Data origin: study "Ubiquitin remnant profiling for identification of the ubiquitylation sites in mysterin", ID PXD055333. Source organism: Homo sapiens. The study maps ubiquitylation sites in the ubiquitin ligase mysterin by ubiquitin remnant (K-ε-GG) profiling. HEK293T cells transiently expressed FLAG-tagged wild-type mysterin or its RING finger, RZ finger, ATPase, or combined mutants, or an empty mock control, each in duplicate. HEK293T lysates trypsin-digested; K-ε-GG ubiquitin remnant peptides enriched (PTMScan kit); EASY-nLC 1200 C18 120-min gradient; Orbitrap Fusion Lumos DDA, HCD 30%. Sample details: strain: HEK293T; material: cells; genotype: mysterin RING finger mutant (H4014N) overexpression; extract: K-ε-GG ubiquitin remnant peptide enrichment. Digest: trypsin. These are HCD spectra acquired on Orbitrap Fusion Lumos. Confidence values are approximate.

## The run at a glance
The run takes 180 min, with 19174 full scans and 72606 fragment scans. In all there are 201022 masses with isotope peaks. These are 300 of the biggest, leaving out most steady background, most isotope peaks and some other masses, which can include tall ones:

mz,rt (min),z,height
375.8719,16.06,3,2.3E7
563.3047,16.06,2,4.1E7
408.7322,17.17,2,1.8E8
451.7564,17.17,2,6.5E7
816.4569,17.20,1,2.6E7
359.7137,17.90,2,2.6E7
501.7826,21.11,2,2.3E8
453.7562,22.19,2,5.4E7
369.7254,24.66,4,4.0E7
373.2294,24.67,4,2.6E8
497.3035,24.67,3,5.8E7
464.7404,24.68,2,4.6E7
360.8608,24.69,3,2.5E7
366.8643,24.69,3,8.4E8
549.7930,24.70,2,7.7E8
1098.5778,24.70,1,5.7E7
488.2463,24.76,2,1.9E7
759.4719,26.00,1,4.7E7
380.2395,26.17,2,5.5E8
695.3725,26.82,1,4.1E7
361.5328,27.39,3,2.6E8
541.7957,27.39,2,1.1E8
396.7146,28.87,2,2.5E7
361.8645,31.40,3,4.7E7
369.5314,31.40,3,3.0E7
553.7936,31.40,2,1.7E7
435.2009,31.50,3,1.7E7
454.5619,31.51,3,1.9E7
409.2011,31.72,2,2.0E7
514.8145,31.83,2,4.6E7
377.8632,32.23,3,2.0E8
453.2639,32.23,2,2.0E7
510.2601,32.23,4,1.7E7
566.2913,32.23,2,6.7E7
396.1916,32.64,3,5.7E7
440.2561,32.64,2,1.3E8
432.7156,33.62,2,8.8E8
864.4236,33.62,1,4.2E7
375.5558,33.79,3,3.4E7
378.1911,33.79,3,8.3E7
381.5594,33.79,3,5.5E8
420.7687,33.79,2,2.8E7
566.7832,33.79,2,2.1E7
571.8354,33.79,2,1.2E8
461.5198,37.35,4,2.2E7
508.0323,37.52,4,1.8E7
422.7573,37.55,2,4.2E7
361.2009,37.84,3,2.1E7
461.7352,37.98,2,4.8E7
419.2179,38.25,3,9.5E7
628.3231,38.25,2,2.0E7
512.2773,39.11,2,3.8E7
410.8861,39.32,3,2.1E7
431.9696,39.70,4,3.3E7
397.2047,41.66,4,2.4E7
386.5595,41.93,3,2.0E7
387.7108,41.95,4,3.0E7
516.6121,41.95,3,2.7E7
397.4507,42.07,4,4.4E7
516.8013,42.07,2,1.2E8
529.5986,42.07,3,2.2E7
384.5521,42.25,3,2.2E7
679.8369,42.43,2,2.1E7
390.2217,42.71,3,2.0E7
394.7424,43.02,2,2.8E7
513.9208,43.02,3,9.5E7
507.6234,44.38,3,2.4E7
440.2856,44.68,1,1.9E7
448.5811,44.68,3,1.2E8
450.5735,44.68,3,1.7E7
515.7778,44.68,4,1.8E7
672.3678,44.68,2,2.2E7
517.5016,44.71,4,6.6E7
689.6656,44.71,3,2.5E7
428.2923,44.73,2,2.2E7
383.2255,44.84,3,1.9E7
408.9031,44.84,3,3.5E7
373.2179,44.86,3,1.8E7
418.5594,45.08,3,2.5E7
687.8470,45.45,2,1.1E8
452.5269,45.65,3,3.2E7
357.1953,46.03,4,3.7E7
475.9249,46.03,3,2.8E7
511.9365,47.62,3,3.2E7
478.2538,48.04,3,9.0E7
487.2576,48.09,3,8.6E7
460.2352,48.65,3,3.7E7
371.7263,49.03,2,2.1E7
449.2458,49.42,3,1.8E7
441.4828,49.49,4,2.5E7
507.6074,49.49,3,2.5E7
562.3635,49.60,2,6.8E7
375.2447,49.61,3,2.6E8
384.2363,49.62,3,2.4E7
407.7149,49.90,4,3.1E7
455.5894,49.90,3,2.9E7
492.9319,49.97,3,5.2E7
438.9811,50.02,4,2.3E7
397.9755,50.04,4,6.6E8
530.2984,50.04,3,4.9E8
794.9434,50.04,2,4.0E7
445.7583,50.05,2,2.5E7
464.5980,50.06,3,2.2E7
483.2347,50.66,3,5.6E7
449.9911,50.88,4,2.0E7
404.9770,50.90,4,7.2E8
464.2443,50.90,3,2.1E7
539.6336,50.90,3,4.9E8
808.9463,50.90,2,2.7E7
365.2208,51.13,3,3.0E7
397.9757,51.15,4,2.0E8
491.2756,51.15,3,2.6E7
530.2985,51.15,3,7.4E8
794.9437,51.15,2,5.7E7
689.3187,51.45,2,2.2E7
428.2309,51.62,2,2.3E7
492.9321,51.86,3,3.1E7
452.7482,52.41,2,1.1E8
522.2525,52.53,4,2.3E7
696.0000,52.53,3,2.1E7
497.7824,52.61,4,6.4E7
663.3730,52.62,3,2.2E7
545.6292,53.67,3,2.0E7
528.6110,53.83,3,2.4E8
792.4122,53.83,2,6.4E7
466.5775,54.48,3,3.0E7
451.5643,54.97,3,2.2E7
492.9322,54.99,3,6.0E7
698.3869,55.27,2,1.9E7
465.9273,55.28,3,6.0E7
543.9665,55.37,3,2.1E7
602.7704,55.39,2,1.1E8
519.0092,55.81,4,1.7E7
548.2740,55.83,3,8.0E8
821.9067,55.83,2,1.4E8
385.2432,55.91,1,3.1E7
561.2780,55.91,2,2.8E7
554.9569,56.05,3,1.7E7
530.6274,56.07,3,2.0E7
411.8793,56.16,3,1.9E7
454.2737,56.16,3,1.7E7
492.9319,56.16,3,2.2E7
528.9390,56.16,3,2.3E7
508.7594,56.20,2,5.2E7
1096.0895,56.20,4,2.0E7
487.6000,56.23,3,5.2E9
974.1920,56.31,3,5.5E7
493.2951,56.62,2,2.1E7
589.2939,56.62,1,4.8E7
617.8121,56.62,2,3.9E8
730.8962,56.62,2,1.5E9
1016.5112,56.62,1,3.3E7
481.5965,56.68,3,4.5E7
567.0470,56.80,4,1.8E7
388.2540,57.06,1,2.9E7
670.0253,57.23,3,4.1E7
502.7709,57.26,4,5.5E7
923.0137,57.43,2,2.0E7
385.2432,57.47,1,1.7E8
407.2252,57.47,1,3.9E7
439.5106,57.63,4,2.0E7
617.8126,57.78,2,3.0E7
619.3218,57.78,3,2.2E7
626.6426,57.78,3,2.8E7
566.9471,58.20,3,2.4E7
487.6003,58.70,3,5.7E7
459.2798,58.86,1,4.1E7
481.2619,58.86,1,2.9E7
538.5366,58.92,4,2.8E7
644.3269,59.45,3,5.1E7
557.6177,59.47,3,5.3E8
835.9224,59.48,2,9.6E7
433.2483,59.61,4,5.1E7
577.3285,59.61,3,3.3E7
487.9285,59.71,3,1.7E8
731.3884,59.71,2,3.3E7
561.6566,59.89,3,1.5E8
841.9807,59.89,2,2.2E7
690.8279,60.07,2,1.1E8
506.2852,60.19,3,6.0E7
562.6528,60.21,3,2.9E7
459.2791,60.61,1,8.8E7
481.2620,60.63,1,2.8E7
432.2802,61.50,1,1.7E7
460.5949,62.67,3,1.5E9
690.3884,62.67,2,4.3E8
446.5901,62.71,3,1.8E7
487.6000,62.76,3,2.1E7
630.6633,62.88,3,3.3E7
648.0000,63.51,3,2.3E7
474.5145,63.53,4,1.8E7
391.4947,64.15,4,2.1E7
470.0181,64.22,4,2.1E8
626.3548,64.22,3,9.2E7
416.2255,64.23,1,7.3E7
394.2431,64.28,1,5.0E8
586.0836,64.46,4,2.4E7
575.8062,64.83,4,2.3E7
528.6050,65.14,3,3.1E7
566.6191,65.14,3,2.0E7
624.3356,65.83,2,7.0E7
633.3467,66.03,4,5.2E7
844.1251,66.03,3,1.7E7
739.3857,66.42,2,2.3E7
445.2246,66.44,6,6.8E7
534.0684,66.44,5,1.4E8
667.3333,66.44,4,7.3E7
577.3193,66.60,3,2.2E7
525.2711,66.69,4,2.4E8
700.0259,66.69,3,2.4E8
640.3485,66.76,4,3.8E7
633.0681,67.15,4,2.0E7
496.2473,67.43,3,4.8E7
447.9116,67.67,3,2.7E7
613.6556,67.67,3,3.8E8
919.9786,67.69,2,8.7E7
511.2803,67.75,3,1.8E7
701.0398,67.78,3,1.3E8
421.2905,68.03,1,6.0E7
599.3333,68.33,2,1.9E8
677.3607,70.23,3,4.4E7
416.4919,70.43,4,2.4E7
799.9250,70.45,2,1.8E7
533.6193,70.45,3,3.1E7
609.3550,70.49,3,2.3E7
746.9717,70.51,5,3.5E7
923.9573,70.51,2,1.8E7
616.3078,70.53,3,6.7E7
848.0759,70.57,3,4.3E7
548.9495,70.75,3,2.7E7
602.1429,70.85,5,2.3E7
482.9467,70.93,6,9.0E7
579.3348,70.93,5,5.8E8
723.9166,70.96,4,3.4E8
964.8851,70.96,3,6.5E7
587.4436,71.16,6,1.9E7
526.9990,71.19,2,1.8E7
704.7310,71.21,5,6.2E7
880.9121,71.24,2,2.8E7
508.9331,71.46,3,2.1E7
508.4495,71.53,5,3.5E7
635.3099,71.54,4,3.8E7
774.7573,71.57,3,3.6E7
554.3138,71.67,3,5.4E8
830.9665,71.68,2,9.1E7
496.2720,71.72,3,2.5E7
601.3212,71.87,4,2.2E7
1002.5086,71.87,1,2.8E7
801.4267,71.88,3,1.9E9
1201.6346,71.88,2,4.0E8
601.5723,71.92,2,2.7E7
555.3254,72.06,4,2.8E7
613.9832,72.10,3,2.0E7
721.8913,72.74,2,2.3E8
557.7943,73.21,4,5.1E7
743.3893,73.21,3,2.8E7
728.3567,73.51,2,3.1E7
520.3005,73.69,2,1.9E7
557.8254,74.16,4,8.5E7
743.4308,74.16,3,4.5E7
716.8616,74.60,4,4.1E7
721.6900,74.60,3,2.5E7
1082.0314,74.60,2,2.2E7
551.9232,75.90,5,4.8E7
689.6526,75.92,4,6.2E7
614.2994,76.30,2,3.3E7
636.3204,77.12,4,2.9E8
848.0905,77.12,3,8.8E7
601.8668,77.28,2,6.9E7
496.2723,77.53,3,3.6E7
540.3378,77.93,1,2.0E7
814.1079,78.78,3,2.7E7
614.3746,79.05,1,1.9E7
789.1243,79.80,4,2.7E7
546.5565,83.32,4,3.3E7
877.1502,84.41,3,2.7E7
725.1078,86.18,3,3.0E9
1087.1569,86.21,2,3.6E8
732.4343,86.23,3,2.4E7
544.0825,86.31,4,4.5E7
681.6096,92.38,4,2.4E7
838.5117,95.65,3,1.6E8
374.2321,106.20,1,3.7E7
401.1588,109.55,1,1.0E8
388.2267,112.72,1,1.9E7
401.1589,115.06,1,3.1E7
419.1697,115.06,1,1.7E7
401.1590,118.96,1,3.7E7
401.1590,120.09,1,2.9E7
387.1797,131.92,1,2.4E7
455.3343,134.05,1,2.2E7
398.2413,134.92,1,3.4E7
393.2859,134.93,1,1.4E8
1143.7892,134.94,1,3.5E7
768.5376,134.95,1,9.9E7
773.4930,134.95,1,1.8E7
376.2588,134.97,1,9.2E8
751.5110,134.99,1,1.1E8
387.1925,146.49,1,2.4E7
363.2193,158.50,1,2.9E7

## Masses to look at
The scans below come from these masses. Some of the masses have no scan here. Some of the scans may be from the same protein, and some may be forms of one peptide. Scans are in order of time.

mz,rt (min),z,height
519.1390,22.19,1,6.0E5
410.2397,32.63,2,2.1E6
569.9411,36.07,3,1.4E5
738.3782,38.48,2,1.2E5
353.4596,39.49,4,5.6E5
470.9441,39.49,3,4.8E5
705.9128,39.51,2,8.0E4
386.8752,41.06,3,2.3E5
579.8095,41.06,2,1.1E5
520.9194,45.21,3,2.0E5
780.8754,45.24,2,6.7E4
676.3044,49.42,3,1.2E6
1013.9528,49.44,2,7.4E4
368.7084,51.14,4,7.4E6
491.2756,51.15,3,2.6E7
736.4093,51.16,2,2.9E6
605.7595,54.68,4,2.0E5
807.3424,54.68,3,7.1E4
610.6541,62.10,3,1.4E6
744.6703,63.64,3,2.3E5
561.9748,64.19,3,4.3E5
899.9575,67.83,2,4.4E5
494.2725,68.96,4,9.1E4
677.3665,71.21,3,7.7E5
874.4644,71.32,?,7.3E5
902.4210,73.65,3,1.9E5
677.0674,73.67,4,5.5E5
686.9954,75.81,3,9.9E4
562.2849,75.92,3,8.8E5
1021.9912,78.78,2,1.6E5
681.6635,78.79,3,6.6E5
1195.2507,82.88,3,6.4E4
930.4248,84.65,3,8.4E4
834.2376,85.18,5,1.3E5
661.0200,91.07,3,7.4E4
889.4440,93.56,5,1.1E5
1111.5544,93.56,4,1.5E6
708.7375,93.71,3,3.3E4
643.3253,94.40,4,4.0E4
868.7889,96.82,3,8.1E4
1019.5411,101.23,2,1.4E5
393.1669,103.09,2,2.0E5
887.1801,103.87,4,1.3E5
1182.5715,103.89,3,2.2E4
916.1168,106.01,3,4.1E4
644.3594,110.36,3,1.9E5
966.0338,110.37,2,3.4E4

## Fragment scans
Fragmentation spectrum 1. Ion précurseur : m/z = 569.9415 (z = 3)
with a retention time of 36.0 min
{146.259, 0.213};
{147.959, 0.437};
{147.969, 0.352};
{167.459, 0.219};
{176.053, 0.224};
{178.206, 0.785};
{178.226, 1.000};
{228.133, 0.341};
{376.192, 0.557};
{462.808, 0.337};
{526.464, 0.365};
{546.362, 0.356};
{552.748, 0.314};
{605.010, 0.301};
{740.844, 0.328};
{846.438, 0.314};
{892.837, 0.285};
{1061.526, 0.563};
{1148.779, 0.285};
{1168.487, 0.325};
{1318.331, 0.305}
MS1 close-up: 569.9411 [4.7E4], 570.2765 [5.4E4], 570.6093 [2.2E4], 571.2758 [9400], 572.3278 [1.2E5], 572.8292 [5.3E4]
Peptide: VQC(+57.02)STASGAEVK(+114.04)GSGR
Confidence in the match: high
From: Protein phosphatase 1 regulatory subunit 3G (PPP1R3G, B7ZBB8)
Interpreted peaks:
- 228.133: b2
- 376.192: y4
- 740.844: y14++
- 846.438: y7
- 1061.526: y10

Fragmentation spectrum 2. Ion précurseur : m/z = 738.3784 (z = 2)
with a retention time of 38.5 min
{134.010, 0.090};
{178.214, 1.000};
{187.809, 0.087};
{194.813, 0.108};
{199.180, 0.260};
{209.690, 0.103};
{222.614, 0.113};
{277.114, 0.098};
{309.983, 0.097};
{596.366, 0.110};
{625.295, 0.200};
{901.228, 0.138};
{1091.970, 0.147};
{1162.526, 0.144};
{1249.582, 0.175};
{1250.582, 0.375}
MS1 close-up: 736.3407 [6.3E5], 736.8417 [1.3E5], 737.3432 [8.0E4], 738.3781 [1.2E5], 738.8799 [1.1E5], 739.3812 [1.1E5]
Peptide: LISGEEHFSSK(+114.04)K
Confidence in the match: low
Next best: LISGEEHFSSKK(+114.04) - very low
Localization is not certain.
From: DCN1-like protein 5 (DCUN1D5, Q9BTE7), if the peptide is right
Interpreted peaks (first sequence):
- 199.180: a2
- 625.295: y10++
- 1162.526: y9
- 1249.582: y10

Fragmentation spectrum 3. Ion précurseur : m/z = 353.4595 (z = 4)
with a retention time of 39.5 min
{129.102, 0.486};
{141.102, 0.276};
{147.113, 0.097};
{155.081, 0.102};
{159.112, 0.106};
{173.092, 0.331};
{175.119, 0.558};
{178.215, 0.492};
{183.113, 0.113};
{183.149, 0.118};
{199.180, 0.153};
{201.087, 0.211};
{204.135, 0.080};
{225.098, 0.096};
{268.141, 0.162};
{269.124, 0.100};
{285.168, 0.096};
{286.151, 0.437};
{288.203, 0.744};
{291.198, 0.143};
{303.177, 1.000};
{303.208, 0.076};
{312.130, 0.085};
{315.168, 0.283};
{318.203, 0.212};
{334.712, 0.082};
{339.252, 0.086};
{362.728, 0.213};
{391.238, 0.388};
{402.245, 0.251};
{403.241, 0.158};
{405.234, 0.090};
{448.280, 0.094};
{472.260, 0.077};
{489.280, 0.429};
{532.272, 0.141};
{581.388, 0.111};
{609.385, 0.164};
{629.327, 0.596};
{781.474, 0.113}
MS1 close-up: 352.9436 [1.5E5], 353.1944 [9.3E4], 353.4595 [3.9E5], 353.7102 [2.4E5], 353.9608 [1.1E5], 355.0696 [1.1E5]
Peptide: AEK(+114.04)RPILSVQR
Confidence in the match: very high
From: Transmembrane protein 104 (TMEM104, Q8NE00)
Interpreted peaks:
- 173.092: a2
- 175.119: y1
- 201.087: b2
- 285.168: y2-H2O
- 286.151: y2-NH3
- 303.177: y2
- 315.168: int. SVQ
- 402.245: y3
- 405.234: b6++
- 489.280: y4
- 609.385: int. K(+114.04)RPI

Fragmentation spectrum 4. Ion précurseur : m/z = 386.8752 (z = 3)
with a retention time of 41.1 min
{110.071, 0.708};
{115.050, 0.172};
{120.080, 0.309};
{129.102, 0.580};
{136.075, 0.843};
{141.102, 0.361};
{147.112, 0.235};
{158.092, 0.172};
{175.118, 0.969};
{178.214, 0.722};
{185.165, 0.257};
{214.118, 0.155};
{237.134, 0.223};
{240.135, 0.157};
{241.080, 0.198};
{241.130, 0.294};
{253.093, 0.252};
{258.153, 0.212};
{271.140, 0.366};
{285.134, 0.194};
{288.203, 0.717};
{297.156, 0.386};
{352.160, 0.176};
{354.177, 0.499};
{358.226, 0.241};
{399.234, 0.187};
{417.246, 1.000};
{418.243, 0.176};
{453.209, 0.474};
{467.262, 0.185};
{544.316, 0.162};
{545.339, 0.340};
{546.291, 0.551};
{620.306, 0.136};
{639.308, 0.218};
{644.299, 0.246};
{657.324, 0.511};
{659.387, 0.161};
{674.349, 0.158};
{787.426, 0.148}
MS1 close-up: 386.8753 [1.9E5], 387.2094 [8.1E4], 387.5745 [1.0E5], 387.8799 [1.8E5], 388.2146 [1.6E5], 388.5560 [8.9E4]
Peptide: EK(+114.04)LQEELR
Confidence in the match: very high
From: Butyrophilin subfamily 2 member A1 (BTN2A1, Q7KYR7)
Interpreted peaks:
- 158.092: y1-NH3
- 175.118: y1
- 288.203: y2
- 354.177: b2-H2O
- 399.234: y3-H2O
- 417.246: y3
- 467.262: b3-H2O
- 546.291: y4
- 657.324: y5-NH3
- 674.349: y5
- 787.426: y6

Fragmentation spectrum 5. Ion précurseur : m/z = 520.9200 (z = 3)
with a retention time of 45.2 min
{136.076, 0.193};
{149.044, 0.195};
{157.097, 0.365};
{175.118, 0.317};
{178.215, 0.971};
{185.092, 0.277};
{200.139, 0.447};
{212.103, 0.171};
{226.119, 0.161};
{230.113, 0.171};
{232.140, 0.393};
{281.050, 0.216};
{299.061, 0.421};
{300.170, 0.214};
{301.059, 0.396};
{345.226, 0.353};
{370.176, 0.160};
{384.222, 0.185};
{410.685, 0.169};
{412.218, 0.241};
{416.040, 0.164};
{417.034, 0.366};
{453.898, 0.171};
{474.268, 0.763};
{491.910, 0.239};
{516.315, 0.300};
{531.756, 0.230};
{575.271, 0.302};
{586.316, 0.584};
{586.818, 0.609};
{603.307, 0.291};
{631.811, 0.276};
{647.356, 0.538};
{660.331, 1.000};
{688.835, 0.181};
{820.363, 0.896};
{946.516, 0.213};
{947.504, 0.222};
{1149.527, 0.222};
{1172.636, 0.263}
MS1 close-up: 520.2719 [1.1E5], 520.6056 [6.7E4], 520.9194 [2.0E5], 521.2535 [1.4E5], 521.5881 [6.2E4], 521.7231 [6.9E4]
Peptide: SPNLSK(+114.04)C(+57.02)GEELGR
Confidence in the match: very high
From: 26S proteasome non-ATPase regulatory subunit 8 (PSMD8, P48556)
Interpreted peaks:
- 157.097: a2
- 175.118: y1
- 185.092: b2
- 212.103: int. PN
- 232.140: y2
- 345.226: y3
- 384.222: a4
- 410.685: y7++
- 412.218: b4
- 474.268: y4
- 491.910: y12+++
- 531.756: y8++
- 575.271: y9++
- 603.307: y5
- 631.811: y10++
- 660.331: y6
- 688.835: y11++
- 820.363: y7
- 1149.527: y9

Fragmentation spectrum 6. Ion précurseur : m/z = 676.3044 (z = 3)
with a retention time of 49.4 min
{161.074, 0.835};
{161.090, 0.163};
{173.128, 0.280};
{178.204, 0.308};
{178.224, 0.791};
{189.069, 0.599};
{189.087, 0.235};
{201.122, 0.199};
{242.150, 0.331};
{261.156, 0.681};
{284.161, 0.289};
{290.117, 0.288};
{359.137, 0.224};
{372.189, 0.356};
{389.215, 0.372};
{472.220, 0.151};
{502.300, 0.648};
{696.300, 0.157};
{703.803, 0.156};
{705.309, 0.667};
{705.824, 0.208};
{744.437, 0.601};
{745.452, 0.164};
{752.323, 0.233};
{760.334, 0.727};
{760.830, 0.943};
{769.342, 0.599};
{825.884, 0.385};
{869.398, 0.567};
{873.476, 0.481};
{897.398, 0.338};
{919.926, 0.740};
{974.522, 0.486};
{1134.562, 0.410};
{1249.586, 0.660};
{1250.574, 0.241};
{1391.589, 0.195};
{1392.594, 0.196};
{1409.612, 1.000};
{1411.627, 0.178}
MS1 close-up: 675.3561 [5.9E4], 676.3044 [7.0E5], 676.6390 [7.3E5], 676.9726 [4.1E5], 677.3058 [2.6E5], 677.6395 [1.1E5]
Peptide: GMTSLQC(+57.02)DC(+57.02)TEK(+114.04)LQNK
Confidence in the match: very high
From: DCN1-like protein 5 (DCUN1D5, Q9BTE7)
Interpreted peaks:
- 161.074: a2
- 173.128: int. SL-CO
- 189.069: b2
- 189.087: int. TS
- 201.122: int. SL
- 242.150: int. LQ
- 261.156: y2
- 290.117: b3
- 359.137: b4-H2O
- 372.189: y3-NH3
- 389.215: y3
- 472.220: b5-H2O
- 502.300: y4
- 696.300: y10-H2O++
- 705.309: y10++
- 744.437: y5
- 760.334: y11-H2O++
- 760.830: y11-NH3++
- 769.342: y11++
- 825.884: y12++
- 869.398: y13++
- 873.476: y6
- 919.926: y14++
- 974.522: y7
- 1134.562: y8
- 1249.586: y9
- 1391.589: y10-H2O
- 1392.594: y10-NH3
- 1409.612: y10

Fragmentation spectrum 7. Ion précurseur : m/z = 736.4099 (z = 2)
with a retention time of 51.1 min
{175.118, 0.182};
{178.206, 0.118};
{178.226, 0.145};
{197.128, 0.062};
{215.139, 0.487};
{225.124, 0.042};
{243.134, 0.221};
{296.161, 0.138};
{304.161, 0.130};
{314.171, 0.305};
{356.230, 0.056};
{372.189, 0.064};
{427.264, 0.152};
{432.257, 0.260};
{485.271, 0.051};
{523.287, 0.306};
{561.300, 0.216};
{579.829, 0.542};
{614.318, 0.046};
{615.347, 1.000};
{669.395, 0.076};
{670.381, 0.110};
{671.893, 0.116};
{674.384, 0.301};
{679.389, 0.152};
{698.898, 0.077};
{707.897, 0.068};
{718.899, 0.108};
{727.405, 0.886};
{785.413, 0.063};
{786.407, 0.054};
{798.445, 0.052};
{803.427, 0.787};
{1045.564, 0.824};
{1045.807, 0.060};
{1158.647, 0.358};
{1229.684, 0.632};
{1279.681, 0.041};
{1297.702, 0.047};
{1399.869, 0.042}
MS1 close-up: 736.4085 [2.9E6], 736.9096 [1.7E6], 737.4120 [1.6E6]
Peptide: EIALK(+114.04)ELEKER
Confidence in the match: very high
From: Butyrophilin subfamily 2 member A1 (BTN2A1, Q7KYR7)
Interpreted peaks:
- 175.118: y1
- 215.139: a2
- 225.124: b2-H2O
- 243.134: b2
- 296.161: b3-H2O
- 304.161: y2
- 314.171: b3
- 356.230: int. LK(+114.04)
- 372.189: int. K(+114.04)E
- 427.264: int. ALK(+114.04)
- 432.257: y3
- 485.271: int. LK(+114.04)E
- 523.287: y7++
- 561.300: y4
- 579.829: y8++
- 614.318: int. K(+114.04)ELE
- 615.347: y9++
- 669.395: b5
- 671.893: y10++
- 674.384: y5
- 727.405: parent-H2O++
- 785.413: y6-H2O
- 786.407: y6-NH3
- 798.445: b6
- 803.427: y6
- 1045.564: y7
- 1158.647: y8
- 1229.684: y9
- 1279.681: b10-H2O
- 1297.702: b10

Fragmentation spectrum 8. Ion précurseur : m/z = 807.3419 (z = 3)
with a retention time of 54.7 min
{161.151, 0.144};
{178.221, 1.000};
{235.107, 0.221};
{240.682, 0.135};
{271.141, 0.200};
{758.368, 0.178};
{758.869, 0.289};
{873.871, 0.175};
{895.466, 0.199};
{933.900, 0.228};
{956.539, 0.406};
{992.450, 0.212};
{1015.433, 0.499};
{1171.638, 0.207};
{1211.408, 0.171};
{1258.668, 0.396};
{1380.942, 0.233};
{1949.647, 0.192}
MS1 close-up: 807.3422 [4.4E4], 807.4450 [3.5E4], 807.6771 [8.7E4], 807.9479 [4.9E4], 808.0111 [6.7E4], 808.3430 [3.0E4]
Peptide: DFQYNEEEMK(+114.04)ADKEEMNR
Confidence in the match: low
From: V-type proton ATPase subunit C 1 (ATP6V1C1, P21283), if the peptide is right
Interpreted peaks:
- 235.107: a2
- 933.900: y14++
- 992.450: y8
- 1015.433: y15++

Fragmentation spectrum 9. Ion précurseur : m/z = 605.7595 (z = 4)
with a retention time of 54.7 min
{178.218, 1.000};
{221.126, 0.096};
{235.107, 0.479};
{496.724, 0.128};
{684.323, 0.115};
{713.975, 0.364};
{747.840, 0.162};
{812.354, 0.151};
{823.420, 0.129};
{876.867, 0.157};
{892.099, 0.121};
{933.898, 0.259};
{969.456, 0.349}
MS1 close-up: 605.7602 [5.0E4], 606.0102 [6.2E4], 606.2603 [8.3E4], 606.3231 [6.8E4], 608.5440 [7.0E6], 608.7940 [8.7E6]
Peptide: DFQYNEEEMK(+114.04)ADKEEMNR
Confidence in the match: moderate
Next best: DFQYNEEEMKADK(+114.04)EEMNR - very low
Localization is not certain.
From: V-type proton ATPase subunit C 1 (ATP6V1C1, P21283)
Interpreted peaks (first sequence):
- 235.107: a2
- 496.724: y8++
- 747.840: y11++
- 812.354: y12++
- 876.867: y13++
- 933.898: y14++

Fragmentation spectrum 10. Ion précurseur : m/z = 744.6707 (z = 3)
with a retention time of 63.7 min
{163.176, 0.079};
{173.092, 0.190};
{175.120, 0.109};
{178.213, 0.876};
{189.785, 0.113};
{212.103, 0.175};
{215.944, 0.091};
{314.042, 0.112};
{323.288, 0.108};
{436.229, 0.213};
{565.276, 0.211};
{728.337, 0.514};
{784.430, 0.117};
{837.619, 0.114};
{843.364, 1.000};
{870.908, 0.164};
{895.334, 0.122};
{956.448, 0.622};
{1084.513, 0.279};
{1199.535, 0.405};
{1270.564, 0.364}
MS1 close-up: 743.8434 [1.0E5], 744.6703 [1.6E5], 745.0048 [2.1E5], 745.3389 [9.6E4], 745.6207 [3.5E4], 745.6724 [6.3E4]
Peptide: ATGFDGGNK(+114.04)ADQLDYENFR
Confidence in the match: very high
From: THO complex subunit 2 (THOC2, Q8NI27)
Interpreted peaks:
- 173.092: b2
- 175.120: y1
- 212.103: b3-H2O
- 436.229: y3
- 565.276: y4
- 728.337: y5
- 843.364: y6
- 870.908: y14++
- 956.448: y7
- 1084.513: y8
- 1199.535: y9
- 1270.564: y10

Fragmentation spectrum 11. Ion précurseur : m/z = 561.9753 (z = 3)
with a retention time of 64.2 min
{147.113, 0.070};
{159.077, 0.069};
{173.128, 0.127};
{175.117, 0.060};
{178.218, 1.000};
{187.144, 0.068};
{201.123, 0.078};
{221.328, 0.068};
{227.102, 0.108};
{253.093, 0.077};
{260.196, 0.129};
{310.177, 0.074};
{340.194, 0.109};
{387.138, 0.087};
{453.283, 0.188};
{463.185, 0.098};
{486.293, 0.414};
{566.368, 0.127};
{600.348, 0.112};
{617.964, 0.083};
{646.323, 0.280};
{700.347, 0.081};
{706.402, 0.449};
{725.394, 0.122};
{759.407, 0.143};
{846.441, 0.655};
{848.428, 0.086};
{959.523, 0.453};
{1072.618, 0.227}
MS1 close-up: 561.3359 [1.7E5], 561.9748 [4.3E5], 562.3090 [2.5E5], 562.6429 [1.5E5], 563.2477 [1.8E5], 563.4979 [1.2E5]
Peptide: ASNPK(+114.04)ILSLC(+57.02)PEIK
Confidence in the match: very high
From: Pyridoxal phosphate homeostasis protein (PLPBP, O94903)
Interpreted peaks:
- 147.113: y1
- 159.077: b2
- 173.128: int. LS-CO
- 201.123: int. LS
- 227.102: int. PE
- 260.196: y2
- 453.283: int. PK(+114.04)I
- 486.293: y4
- 566.368: int. PK(+114.04)IL
- 646.323: y5
- 706.402: y11++
- 725.394: b6
- 759.407: y6
- 846.441: y7
- 959.523: y8

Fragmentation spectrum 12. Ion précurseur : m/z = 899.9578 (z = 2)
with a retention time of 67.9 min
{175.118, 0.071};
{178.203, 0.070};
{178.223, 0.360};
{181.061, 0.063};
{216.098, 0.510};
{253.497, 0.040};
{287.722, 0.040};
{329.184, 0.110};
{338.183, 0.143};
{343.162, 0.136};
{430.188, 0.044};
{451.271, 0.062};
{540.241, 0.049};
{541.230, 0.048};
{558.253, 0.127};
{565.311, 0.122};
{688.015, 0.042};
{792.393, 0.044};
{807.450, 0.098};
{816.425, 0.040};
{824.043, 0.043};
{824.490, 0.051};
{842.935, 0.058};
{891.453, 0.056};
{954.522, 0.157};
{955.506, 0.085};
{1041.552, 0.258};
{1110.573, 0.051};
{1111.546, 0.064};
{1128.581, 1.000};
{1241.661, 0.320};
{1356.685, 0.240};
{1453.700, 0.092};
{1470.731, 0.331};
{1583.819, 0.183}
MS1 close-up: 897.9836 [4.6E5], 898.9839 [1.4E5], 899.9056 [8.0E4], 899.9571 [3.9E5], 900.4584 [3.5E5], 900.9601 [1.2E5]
Peptide: SQLNDISSFK(+114.04)NIYR
Confidence in the match: very high
From: DCN1-like protein 5 (DCUN1D5, Q9BTE7)
Interpreted peaks:
- 175.118: y1
- 216.098: b2
- 329.184: b3
- 338.183: y2
- 343.162: int. LND
- 451.271: y3
- 540.241: b5-H2O
- 541.230: b5-NH3
- 558.253: b5
- 565.311: y4
- 807.450: y5
- 891.453: parent-NH3++
- 954.522: y6
- 1041.552: y7
- 1110.573: y8-H2O
- 1111.546: y8-NH3
- 1128.581: y8
- 1241.661: y9
- 1356.685: y10
- 1453.700: y11-NH3
- 1470.731: y11
- 1583.819: y12

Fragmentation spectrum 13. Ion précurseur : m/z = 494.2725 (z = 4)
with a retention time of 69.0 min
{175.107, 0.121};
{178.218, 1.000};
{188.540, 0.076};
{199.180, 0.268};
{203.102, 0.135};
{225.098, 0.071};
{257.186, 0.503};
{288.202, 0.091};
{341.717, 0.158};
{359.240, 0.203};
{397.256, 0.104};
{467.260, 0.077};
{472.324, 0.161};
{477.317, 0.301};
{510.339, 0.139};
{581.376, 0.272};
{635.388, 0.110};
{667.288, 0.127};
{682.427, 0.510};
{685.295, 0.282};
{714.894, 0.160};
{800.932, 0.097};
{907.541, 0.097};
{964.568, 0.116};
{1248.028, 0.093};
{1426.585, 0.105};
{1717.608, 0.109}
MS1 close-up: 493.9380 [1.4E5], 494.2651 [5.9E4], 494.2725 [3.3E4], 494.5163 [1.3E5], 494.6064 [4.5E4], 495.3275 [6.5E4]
Peptide: unidentified

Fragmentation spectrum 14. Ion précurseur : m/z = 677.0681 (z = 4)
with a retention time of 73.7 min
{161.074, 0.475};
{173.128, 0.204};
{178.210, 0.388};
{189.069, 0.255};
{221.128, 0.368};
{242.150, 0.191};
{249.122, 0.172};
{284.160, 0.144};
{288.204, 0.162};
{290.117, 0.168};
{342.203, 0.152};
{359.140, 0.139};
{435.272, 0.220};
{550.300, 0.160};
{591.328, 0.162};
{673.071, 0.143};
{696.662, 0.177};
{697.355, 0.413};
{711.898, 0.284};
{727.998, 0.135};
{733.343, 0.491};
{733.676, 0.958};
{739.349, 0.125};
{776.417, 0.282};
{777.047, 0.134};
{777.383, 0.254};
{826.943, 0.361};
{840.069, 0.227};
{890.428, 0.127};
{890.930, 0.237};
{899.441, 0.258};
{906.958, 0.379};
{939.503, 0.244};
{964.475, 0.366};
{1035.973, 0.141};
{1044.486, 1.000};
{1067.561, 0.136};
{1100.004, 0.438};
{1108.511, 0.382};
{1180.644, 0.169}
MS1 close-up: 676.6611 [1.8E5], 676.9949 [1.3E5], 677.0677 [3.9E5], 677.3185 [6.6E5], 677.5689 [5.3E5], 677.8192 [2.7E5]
Compared with scan 6, this peptide measures about 678.35 Da heavier. The peaks in common include scan 6's b2 and b3. Moved by the same mass, divided by the ion's charge: scan 6's y2 to 939.503 (y7 here), y3 to 1067.561 (y8 here), y4 to 1180.644 (y9 here), y10++ to 1044.486 (y15++ here), y11++ to 1108.511 (y16++ here).
Peptide: GMTSLQC(+57.02)DC(+57.02)TEK(+114.04)LQNKFDFLR
Confidence in the match: very high
From: DCN1-like protein 5 (DCUN1D5, Q9BTE7)
Interpreted peaks:
- 161.074: a2
- 189.069: b2
- 242.150: int. LQ
- 288.204: y2
- 290.117: b3
- 359.140: b4-H2O
- 435.272: y3
- 550.300: y4
- 696.662: y15+++
- 697.355: y5
- 711.898: y10++
- 739.349: y16+++
- 776.417: y11++
- 777.047: y17+++
- 777.383: y17+++ M+1
- 826.943: y12++
- 906.958: y13++
- 939.503: y7
- 964.475: y14++
- 1035.973: y15-NH3++
- 1044.486: y15++
- 1067.561: y8
- 1100.004: y16-NH3++
- 1108.511: y16++
- 1180.644: y9

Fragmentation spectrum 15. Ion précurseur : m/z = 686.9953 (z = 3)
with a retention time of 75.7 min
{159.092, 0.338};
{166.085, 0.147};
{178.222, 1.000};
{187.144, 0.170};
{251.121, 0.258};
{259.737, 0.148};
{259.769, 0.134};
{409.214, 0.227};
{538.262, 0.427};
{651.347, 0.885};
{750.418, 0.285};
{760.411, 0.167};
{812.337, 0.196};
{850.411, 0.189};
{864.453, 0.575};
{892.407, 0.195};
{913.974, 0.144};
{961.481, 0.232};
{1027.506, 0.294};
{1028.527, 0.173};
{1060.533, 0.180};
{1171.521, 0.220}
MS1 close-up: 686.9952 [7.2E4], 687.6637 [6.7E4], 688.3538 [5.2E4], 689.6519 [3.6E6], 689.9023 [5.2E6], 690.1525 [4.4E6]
Peptide: VM(+15.99)NK(+114.04)DQWYNVLEFSR
Confidence in the match: high
From: DCN1-like protein 5 (DCUN1D5, Q9BTE7)
Interpreted peaks:
- 159.092: immonium W
- 409.214: y3
- 538.262: y4
- 651.347: y5
- 750.418: y6
- 864.453: y7
- 1027.506: y8

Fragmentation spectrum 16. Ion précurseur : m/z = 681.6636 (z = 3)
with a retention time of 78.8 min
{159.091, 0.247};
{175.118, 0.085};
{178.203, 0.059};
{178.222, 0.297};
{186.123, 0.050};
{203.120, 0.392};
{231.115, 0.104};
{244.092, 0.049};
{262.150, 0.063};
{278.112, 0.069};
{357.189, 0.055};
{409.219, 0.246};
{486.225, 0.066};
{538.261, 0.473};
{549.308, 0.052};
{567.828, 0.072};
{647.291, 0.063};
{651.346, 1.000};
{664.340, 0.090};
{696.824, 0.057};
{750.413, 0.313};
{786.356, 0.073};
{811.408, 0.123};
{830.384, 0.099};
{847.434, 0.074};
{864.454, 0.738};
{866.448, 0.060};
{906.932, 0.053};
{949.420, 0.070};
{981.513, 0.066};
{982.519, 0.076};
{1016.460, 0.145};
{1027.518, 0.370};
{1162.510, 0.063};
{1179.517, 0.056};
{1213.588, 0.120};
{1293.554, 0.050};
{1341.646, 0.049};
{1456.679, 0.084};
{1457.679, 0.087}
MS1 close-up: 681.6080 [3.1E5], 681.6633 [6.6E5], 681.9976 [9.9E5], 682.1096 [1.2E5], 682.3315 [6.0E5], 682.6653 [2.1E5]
Compared with scan 15, this peptide measures about 16.00 Da lighter. Shared peaks include that scan's y3, y4, y5, y6, y7 and y8.
Peptide: VMNK(+114.04)DQWYNVLEFSR
Confidence in the match: very high
From: DCN1-like protein 5 (DCUN1D5, Q9BTE7)
Interpreted peaks:
- 159.091: immonium W
- 175.118: y1
- 203.120: a2
- 231.115: b2
- 244.092: int. DQ
- 262.150: y2
- 278.112: int. YN
- 357.189: int. NK(+114.04)
- 409.219: y3
- 538.261: y4
- 647.291: b9++
- 651.346: y5
- 696.824: b10++
- 750.413: y6
- 830.384: b6
- 847.434: y7-NH3
- 864.454: y7
- 906.932: y13++
- 1016.460: b7
- 1027.518: y8
- 1162.510: b8-NH3
- 1179.517: b8
- 1213.588: y9
- 1293.554: b9
- 1341.646: y10
- 1456.679: y11
- 1457.679: y11 M+1

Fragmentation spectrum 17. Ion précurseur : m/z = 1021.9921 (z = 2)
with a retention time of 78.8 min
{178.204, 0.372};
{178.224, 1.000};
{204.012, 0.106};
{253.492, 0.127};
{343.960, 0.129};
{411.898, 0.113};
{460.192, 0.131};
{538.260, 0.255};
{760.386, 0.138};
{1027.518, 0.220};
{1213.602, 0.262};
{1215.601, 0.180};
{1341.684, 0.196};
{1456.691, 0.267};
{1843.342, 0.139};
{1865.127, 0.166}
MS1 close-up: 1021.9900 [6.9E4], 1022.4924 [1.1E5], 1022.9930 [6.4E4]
Same neutral mass as scan 16, in a different charge state and at about the same time. The peaks in common include scan 16's y4, y8, y9 and y11.
Peptide: VMNK(+114.04)DQWYNVLEFSR
Confidence in the match: high
From: DCN1-like protein 5 (DCUN1D5, Q9BTE7)
Interpreted peaks:
- 538.260: y4
- 1027.518: y8
- 1213.602: y9
- 1341.684: y10
- 1456.691: y11

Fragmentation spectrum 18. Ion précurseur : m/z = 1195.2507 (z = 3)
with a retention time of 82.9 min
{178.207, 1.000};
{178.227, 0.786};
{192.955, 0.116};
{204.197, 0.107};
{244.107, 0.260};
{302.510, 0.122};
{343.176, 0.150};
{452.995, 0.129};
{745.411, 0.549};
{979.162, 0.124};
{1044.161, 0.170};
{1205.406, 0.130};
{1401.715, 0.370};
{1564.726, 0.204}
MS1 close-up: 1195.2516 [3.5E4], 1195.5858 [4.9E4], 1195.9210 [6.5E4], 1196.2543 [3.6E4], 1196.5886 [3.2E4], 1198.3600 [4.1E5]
Peptide: GWVLGPNNYYSFASQQQK(+114.04)PEDTTIPSTELAK
Confidence in the match: low
From: 26S proteasome non-ATPase regulatory subunit 8 (PSMD8, P48556), if the peptide is right
Interpreted peaks:
- 244.107: b2
- 343.176: b3
- 745.411: y7
- 1401.715: y13
- 1564.726: y27++

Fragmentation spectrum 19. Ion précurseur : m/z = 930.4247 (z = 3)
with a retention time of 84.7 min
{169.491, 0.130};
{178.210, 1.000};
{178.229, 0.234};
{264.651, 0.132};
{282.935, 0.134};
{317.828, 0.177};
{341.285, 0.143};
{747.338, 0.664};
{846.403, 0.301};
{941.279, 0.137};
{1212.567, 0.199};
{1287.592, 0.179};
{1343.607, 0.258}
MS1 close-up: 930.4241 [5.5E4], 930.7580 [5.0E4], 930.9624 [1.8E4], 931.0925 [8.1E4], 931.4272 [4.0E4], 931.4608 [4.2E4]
Peptide: K(+114.04)C(+57.02)LAWFYEYAGPDEVVGPEGMEK
Confidence in the match: low
From: DCN1-like protein 5 (DCUN1D5, Q9BTE7), if the peptide is right
Interpreted peaks:
- 747.338: y7
- 846.403: y8
- 1212.567: b8
- 1343.607: y13

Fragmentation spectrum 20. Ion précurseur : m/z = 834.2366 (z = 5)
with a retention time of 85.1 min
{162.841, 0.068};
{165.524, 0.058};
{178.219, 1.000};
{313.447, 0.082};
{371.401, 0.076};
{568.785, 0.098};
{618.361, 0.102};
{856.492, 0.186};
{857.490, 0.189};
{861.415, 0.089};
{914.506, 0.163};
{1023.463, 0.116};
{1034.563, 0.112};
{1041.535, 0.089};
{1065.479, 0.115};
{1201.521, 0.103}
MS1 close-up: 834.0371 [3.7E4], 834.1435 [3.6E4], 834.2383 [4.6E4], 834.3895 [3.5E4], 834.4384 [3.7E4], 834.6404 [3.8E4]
Peptide: not identified

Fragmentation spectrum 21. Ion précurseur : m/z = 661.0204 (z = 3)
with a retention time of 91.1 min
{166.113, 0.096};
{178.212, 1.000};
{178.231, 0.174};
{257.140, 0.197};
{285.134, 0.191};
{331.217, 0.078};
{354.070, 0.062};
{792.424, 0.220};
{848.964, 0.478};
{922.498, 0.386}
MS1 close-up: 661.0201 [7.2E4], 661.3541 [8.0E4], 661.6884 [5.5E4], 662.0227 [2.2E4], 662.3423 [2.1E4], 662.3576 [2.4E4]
Peptide: HFIFFVQEFNLIDRR
Confidence in the match: high
From: MOB kinase activator 1A (MOB1A, Q9H8S9) (or a close relative)
Interpreted peaks:
- 166.113: y2++
- 257.140: a2
- 285.134: b2
- 331.217: y2
- 792.424: y12++
- 848.964: y13++
- 922.498: y14++

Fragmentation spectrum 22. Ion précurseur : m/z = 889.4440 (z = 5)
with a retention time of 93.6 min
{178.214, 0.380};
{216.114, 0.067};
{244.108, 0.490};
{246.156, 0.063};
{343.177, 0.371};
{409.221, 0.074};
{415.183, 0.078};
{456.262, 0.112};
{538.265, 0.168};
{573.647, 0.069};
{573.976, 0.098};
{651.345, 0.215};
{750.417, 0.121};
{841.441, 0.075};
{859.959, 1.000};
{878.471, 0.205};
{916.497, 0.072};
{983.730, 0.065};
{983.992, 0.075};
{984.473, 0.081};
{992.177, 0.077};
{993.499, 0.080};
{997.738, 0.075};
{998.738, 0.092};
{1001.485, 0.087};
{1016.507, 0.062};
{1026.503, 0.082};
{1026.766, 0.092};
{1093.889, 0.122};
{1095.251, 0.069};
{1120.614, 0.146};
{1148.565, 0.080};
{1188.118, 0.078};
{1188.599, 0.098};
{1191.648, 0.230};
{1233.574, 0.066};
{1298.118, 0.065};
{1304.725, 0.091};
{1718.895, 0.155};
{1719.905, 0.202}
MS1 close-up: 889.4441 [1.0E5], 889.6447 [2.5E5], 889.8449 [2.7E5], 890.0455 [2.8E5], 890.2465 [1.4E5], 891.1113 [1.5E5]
Peptide: GWVLGPNNYYSFASQQQKPEDTTIPSTELAK(+114.04)QVIEYAR
Confidence in the match: high
From: 26S proteasome non-ATPase regulatory subunit 8 (PSMD8, P48556)
Interpreted peaks:
- 216.114: a2
- 244.108: b2
- 246.156: y2
- 343.177: b3
- 409.221: y3
- 415.183: int. PSTE
- 456.262: b4
- 538.265: y4
- 573.647: y14+++
- 573.976: y14+++ M+1
- 651.345: y5
- 750.417: y6
- 859.959: y14++
- 878.471: y7
- 916.497: y15++
- 984.473: b9-NH3
- 992.177: y25+++
- 1001.485: b9
- 1093.889: y28+++
- 1120.614: y8
- 1188.118: y20++
- 1191.648: y9
- 1233.574: b11-H2O
- 1304.725: y10
- 1718.895: y14
- 1719.905: y14 M+1

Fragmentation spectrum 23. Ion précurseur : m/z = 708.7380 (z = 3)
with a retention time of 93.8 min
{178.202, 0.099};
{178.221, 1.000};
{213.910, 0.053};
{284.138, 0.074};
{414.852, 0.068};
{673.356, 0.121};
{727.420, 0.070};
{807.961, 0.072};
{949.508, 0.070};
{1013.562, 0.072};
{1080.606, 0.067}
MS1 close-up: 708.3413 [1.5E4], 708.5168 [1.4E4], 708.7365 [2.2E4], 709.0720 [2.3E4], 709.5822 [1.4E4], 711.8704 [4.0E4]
Peptide: ILPWYPK(+114.04)VLNLGQALER
Confidence in the match: high
From: THO complex subunit 2 (THOC2, Q8NI27)
Interpreted peaks:
- 673.356: y6
- 807.961: y13++
- 949.508: y15++
- 1013.562: y9

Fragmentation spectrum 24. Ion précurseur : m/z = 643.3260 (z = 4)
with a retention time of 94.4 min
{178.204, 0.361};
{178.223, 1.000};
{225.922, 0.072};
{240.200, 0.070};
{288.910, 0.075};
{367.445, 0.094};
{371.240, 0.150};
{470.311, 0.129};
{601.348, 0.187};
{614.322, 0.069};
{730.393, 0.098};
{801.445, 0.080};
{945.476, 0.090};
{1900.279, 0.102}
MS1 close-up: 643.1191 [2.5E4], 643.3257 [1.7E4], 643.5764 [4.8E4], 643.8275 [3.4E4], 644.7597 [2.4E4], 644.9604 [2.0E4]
Peptide: LNHNDWIK(+114.04)QYETLAEMVVPR
Confidence in the match: low
From: V-type proton ATPase subunit C 1 (ATP6V1C1, P21283), if the peptide is right
Interpreted peaks:
- 371.240: y3
- 470.311: y4
- 601.348: y5
- 730.393: y6

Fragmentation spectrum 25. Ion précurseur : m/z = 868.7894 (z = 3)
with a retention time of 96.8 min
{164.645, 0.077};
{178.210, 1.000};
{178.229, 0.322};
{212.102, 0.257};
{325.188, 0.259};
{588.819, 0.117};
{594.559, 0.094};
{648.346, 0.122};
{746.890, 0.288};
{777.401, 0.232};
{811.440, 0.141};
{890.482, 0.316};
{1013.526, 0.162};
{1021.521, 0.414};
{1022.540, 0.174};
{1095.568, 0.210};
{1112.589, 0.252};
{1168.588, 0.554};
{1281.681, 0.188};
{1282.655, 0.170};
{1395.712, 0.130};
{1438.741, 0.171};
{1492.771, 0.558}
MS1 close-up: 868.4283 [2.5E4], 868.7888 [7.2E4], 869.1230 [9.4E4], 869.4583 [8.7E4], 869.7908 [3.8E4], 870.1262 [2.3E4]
Peptide: QNVNK(+114.04)LMAVPNLFMLETVDSVK
Confidence in the match: high
From: Pyridoxal phosphate homeostasis protein (PLPBP, O94903)
Interpreted peaks:
- 212.102: int. PN
- 325.188: int. PNL
- 746.890: y13++
- 777.401: y7
- 811.440: b6
- 890.482: y8
- 1013.526: b8
- 1021.521: y9
- 1095.568: b9-NH3
- 1112.589: b9
- 1168.588: y10
- 1281.681: y11
- 1395.712: y12
- 1492.771: y13

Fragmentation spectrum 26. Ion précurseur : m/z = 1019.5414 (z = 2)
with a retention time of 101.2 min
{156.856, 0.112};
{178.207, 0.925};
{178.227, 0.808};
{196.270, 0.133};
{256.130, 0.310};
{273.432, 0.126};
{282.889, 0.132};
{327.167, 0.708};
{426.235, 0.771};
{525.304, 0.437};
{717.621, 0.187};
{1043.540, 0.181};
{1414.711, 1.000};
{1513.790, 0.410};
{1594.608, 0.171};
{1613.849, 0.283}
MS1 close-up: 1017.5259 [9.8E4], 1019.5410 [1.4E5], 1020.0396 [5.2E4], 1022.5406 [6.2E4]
Peptide: (+42.01)-AAAAVVVPAEWIK(+114.04)NWEK
Confidence in the match: low
Next best: (+42.01)-AAAAVVVPAEWIKNWEK(+114.04) - very low
Localization is not certain.
From: THO complex subunit 2 (THOC2, Q8NI27)
Interpreted peaks (first sequence):
- 256.130: b3
- 327.167: b4
- 426.235: b5
- 525.304: b6
- 1414.711: y10
- 1513.790: y11

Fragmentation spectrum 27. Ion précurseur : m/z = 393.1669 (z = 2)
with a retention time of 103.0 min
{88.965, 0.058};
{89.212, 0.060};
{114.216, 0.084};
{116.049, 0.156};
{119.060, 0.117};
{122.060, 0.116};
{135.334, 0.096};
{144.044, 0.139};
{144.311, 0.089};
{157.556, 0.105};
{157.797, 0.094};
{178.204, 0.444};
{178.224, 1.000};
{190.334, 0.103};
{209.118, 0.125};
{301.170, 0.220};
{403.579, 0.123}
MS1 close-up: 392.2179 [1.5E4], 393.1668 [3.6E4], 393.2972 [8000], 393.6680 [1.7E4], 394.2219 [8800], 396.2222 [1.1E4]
Peptide: none found

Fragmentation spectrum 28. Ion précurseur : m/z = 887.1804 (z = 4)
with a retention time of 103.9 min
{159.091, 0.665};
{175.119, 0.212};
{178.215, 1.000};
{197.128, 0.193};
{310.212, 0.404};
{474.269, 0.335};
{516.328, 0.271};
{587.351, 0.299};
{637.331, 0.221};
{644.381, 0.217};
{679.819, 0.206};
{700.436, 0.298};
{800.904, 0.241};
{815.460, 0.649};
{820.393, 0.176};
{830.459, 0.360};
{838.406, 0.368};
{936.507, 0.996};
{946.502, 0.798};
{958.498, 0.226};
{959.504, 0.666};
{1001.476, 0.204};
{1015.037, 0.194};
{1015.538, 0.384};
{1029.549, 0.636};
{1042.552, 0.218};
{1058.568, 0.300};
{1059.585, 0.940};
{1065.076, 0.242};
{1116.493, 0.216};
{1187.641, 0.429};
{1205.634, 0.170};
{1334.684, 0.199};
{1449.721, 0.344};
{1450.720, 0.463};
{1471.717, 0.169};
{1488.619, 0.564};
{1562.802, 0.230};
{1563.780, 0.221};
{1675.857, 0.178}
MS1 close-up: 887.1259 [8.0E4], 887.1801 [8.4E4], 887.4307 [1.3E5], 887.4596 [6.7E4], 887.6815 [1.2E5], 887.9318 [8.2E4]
Peptide: TVHADLSNYDEDGAWPVLLDEFVEWQK(+114.04)VR
Confidence in the match: very high
From: DCN1-like protein 5 (DCUN1D5, Q9BTE7)
Interpreted peaks:
- 159.091: immonium W
- 175.119: y1
- 197.128: int. PV
- 310.212: int. PVL
- 516.328: y3
- 637.331: b6
- 644.381: y4
- 820.393: b8-H2O
- 830.459: y5
- 838.406: b8
- 936.507: y14++
- 959.504: y6
- 1001.476: b9
- 1029.549: y15++
- 1058.568: y7
- 1065.076: y16++
- 1116.493: b10
- 1187.641: y8-H2O
- 1205.634: y8
- 1334.684: y9
- 1449.721: y10
- 1450.720: y10 M+1
- 1488.619: b14
- 1562.802: y11
- 1675.857: y12

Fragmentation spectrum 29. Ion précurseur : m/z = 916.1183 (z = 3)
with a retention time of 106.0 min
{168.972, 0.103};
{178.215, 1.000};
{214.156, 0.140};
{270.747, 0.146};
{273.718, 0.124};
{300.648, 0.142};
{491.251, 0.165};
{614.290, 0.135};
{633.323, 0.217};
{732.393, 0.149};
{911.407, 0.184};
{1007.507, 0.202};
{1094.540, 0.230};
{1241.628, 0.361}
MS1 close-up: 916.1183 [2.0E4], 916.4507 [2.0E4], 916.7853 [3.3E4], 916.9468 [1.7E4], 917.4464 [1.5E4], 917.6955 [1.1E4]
Peptide: QLEFSEPDFVAK(+114.04)FYQAVAATAGKD
Confidence in the match: low
From: Uncharacterized protein C14orf119 (C14orf119, Q9NWQ9), if the peptide is right
Interpreted peaks:
- 214.156: a2
- 491.251: y5
- 633.323: y7
- 732.393: y8
- 1094.540: y11
- 1241.628: y12

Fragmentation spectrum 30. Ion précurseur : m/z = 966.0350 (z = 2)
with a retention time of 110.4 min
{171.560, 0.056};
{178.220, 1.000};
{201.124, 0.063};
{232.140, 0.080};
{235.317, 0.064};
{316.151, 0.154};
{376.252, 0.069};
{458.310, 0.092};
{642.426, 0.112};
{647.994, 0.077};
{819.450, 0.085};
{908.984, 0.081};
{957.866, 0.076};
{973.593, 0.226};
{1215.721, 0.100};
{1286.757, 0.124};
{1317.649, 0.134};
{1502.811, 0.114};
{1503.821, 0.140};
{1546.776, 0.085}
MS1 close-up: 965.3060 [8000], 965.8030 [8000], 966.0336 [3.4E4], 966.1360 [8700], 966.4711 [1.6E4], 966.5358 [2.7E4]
Peptide: SLDIDTAK(+114.04)SMLALLLGR
Confidence in the match: very high
From: DCN1-like protein 5 (DCUN1D5, Q9BTE7)
Interpreted peaks:
- 201.124: b2
- 232.140: y2
- 316.151: b3
- 458.310: y4
- 642.426: y6
- 973.593: y9
- 1215.721: y10
- 1286.757: y11
- 1502.811: y13
- 1503.821: y13 M+1

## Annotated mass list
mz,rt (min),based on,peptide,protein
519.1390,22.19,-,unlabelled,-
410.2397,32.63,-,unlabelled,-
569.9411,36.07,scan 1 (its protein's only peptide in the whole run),VQC(+57.02)STASGAEVK(+114.04)GSGR,PPP1R3G (rests on one peptide)
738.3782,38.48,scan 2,LISGEEHFSSK(+114.04)K (only a guess),"DCUN1D5, if the peptide is right"
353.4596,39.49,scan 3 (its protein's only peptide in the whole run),AEK(+114.04)RPILSVQR,TMEM104 (rests on one peptide)
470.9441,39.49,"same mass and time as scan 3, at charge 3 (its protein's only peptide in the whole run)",AEK(+114.04)RPILSVQR,TMEM104 (rests on one peptide)
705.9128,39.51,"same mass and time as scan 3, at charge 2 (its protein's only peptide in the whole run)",AEK(+114.04)RPILSVQR,TMEM104 (rests on one peptide)
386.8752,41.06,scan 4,EK(+114.04)LQEELR,BTN2A1
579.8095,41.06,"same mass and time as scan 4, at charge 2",EK(+114.04)LQEELR,BTN2A1
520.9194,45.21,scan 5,SPNLSK(+114.04)C(+57.02)GEELGR,PSMD8
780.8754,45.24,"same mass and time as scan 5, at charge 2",SPNLSK(+114.04)C(+57.02)GEELGR,PSMD8
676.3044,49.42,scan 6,GMTSLQC(+57.02)DC(+57.02)TEK(+114.04)LQNK,DCUN1D5
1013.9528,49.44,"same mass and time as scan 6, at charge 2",GMTSLQC(+57.02)DC(+57.02)TEK(+114.04)LQNK,DCUN1D5
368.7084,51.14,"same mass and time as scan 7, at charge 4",EIALK(+114.04)ELEKER,BTN2A1
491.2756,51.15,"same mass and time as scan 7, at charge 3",EIALK(+114.04)ELEKER,BTN2A1
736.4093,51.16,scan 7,EIALK(+114.04)ELEKER,BTN2A1
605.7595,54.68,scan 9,DFQYNEEEMK(+114.04)ADKEEMNR (site uncertain),ATP6V1C1
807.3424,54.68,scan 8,DFQYNEEEMK(+114.04)ADKEEMNR (uncertain),"ATP6V1C1, if the peptide is right"
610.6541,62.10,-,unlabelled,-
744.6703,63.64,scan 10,ATGFDGGNK(+114.04)ADQLDYENFR,THOC2
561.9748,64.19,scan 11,ASNPK(+114.04)ILSLC(+57.02)PEIK,PLPBP
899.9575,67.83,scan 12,SQLNDISSFK(+114.04)NIYR,DCUN1D5
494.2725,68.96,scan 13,unlabelled,-
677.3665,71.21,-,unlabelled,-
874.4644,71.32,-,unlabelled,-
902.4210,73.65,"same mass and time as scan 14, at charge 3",GMTSLQC(+57.02)DC(+57.02)TEK(+114.04)LQNKFDFLR,DCUN1D5
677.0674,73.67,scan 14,GMTSLQC(+57.02)DC(+57.02)TEK(+114.04)LQNKFDFLR,DCUN1D5
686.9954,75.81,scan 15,VM(+15.99)NK(+114.04)DQWYNVLEFSR,DCUN1D5
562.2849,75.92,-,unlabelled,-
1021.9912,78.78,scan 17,VMNK(+114.04)DQWYNVLEFSR,DCUN1D5
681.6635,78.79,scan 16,VMNK(+114.04)DQWYNVLEFSR,DCUN1D5
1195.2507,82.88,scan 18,GWVLGPNNYYSFASQQQK(+114.04)PEDTTIPSTELAK (uncertain),"PSMD8, if the peptide is right"
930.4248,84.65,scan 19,K(+114.04)C(+57.02)LAWFYEYAGPDEVVGPEGMEK (uncertain),"DCUN1D5, if the peptide is right"
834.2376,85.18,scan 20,unlabelled,-
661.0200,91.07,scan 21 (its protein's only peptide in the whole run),HFIFFVQEFNLIDRR,MOB1A (or a close relative) (rests on one peptide)
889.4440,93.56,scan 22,GWVLGPNNYYSFASQQQKPEDTTIPSTELAK(+114.04)QVIEYAR,PSMD8
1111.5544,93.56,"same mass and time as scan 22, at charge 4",GWVLGPNNYYSFASQQQKPEDTTIPSTELAK(+114.04)QVIEYAR,PSMD8
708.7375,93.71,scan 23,ILPWYPK(+114.04)VLNLGQALER,THOC2
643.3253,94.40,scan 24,LNHNDWIK(+114.04)QYETLAEMVVPR (uncertain),"ATP6V1C1, if the peptide is right"
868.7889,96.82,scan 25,QNVNK(+114.04)LMAVPNLFMLETVDSVK,PLPBP
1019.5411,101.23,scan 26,(+42.01)-AAAAVVVPAEWIK(+114.04)NWEK (site uncertain),THOC2
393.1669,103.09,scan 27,unlabelled,-
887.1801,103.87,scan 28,TVHADLSNYDEDGAWPVLLDEFVEWQK(+114.04)VR,DCUN1D5
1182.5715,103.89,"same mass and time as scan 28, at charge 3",TVHADLSNYDEDGAWPVLLDEFVEWQK(+114.04)VR,DCUN1D5
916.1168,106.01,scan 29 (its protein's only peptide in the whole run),QLEFSEPDFVAK(+114.04)FYQAVAATAGKD (uncertain),"C14orf119, if the peptide is right (rests on one peptide)"
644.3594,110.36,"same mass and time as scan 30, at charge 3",SLDIDTAK(+114.04)SMLALLLGR,DCUN1D5
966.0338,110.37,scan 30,SLDIDTAK(+114.04)SMLALLLGR,DCUN1D5

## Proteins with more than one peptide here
- Scans 4 and 7: 2 peptides of Butyrophilin subfamily 2 member A1 (BTN2A1, Q7KYR7). These scans cover residues 291-301 and 312-319 of its 527 residues.
- Scans 5 and 22: 2 peptides of 26S proteasome non-ATPase regulatory subunit 8 (PSMD8, P48556). These scans cover residues 106-118 and 307-344 of its 350 residues. Scan 18 may belong here too.
- Scans 6, 12, 14, 15, 16, 17, 28 and 30: 6 peptides of DCN1-like protein 5 (DCUN1D5, Q9BTE7). These scans cover residues 109-143, 156-172 and 191-234 of its 237 residues. Scans 2 and 19 may belong here too.
- Scans 10, 23 and 26: 3 peptides of THO complex subunit 2 (THOC2, Q8NI27). These scans cover residues 2-18, 1076-1094 and 1130-1146 of its 1593 residues.
- Scans 11 and 25: 2 peptides of Pyridoxal phosphate homeostasis protein (PLPBP, O94903). These scans cover residues 77-90 and 100-121 of its 275 residues.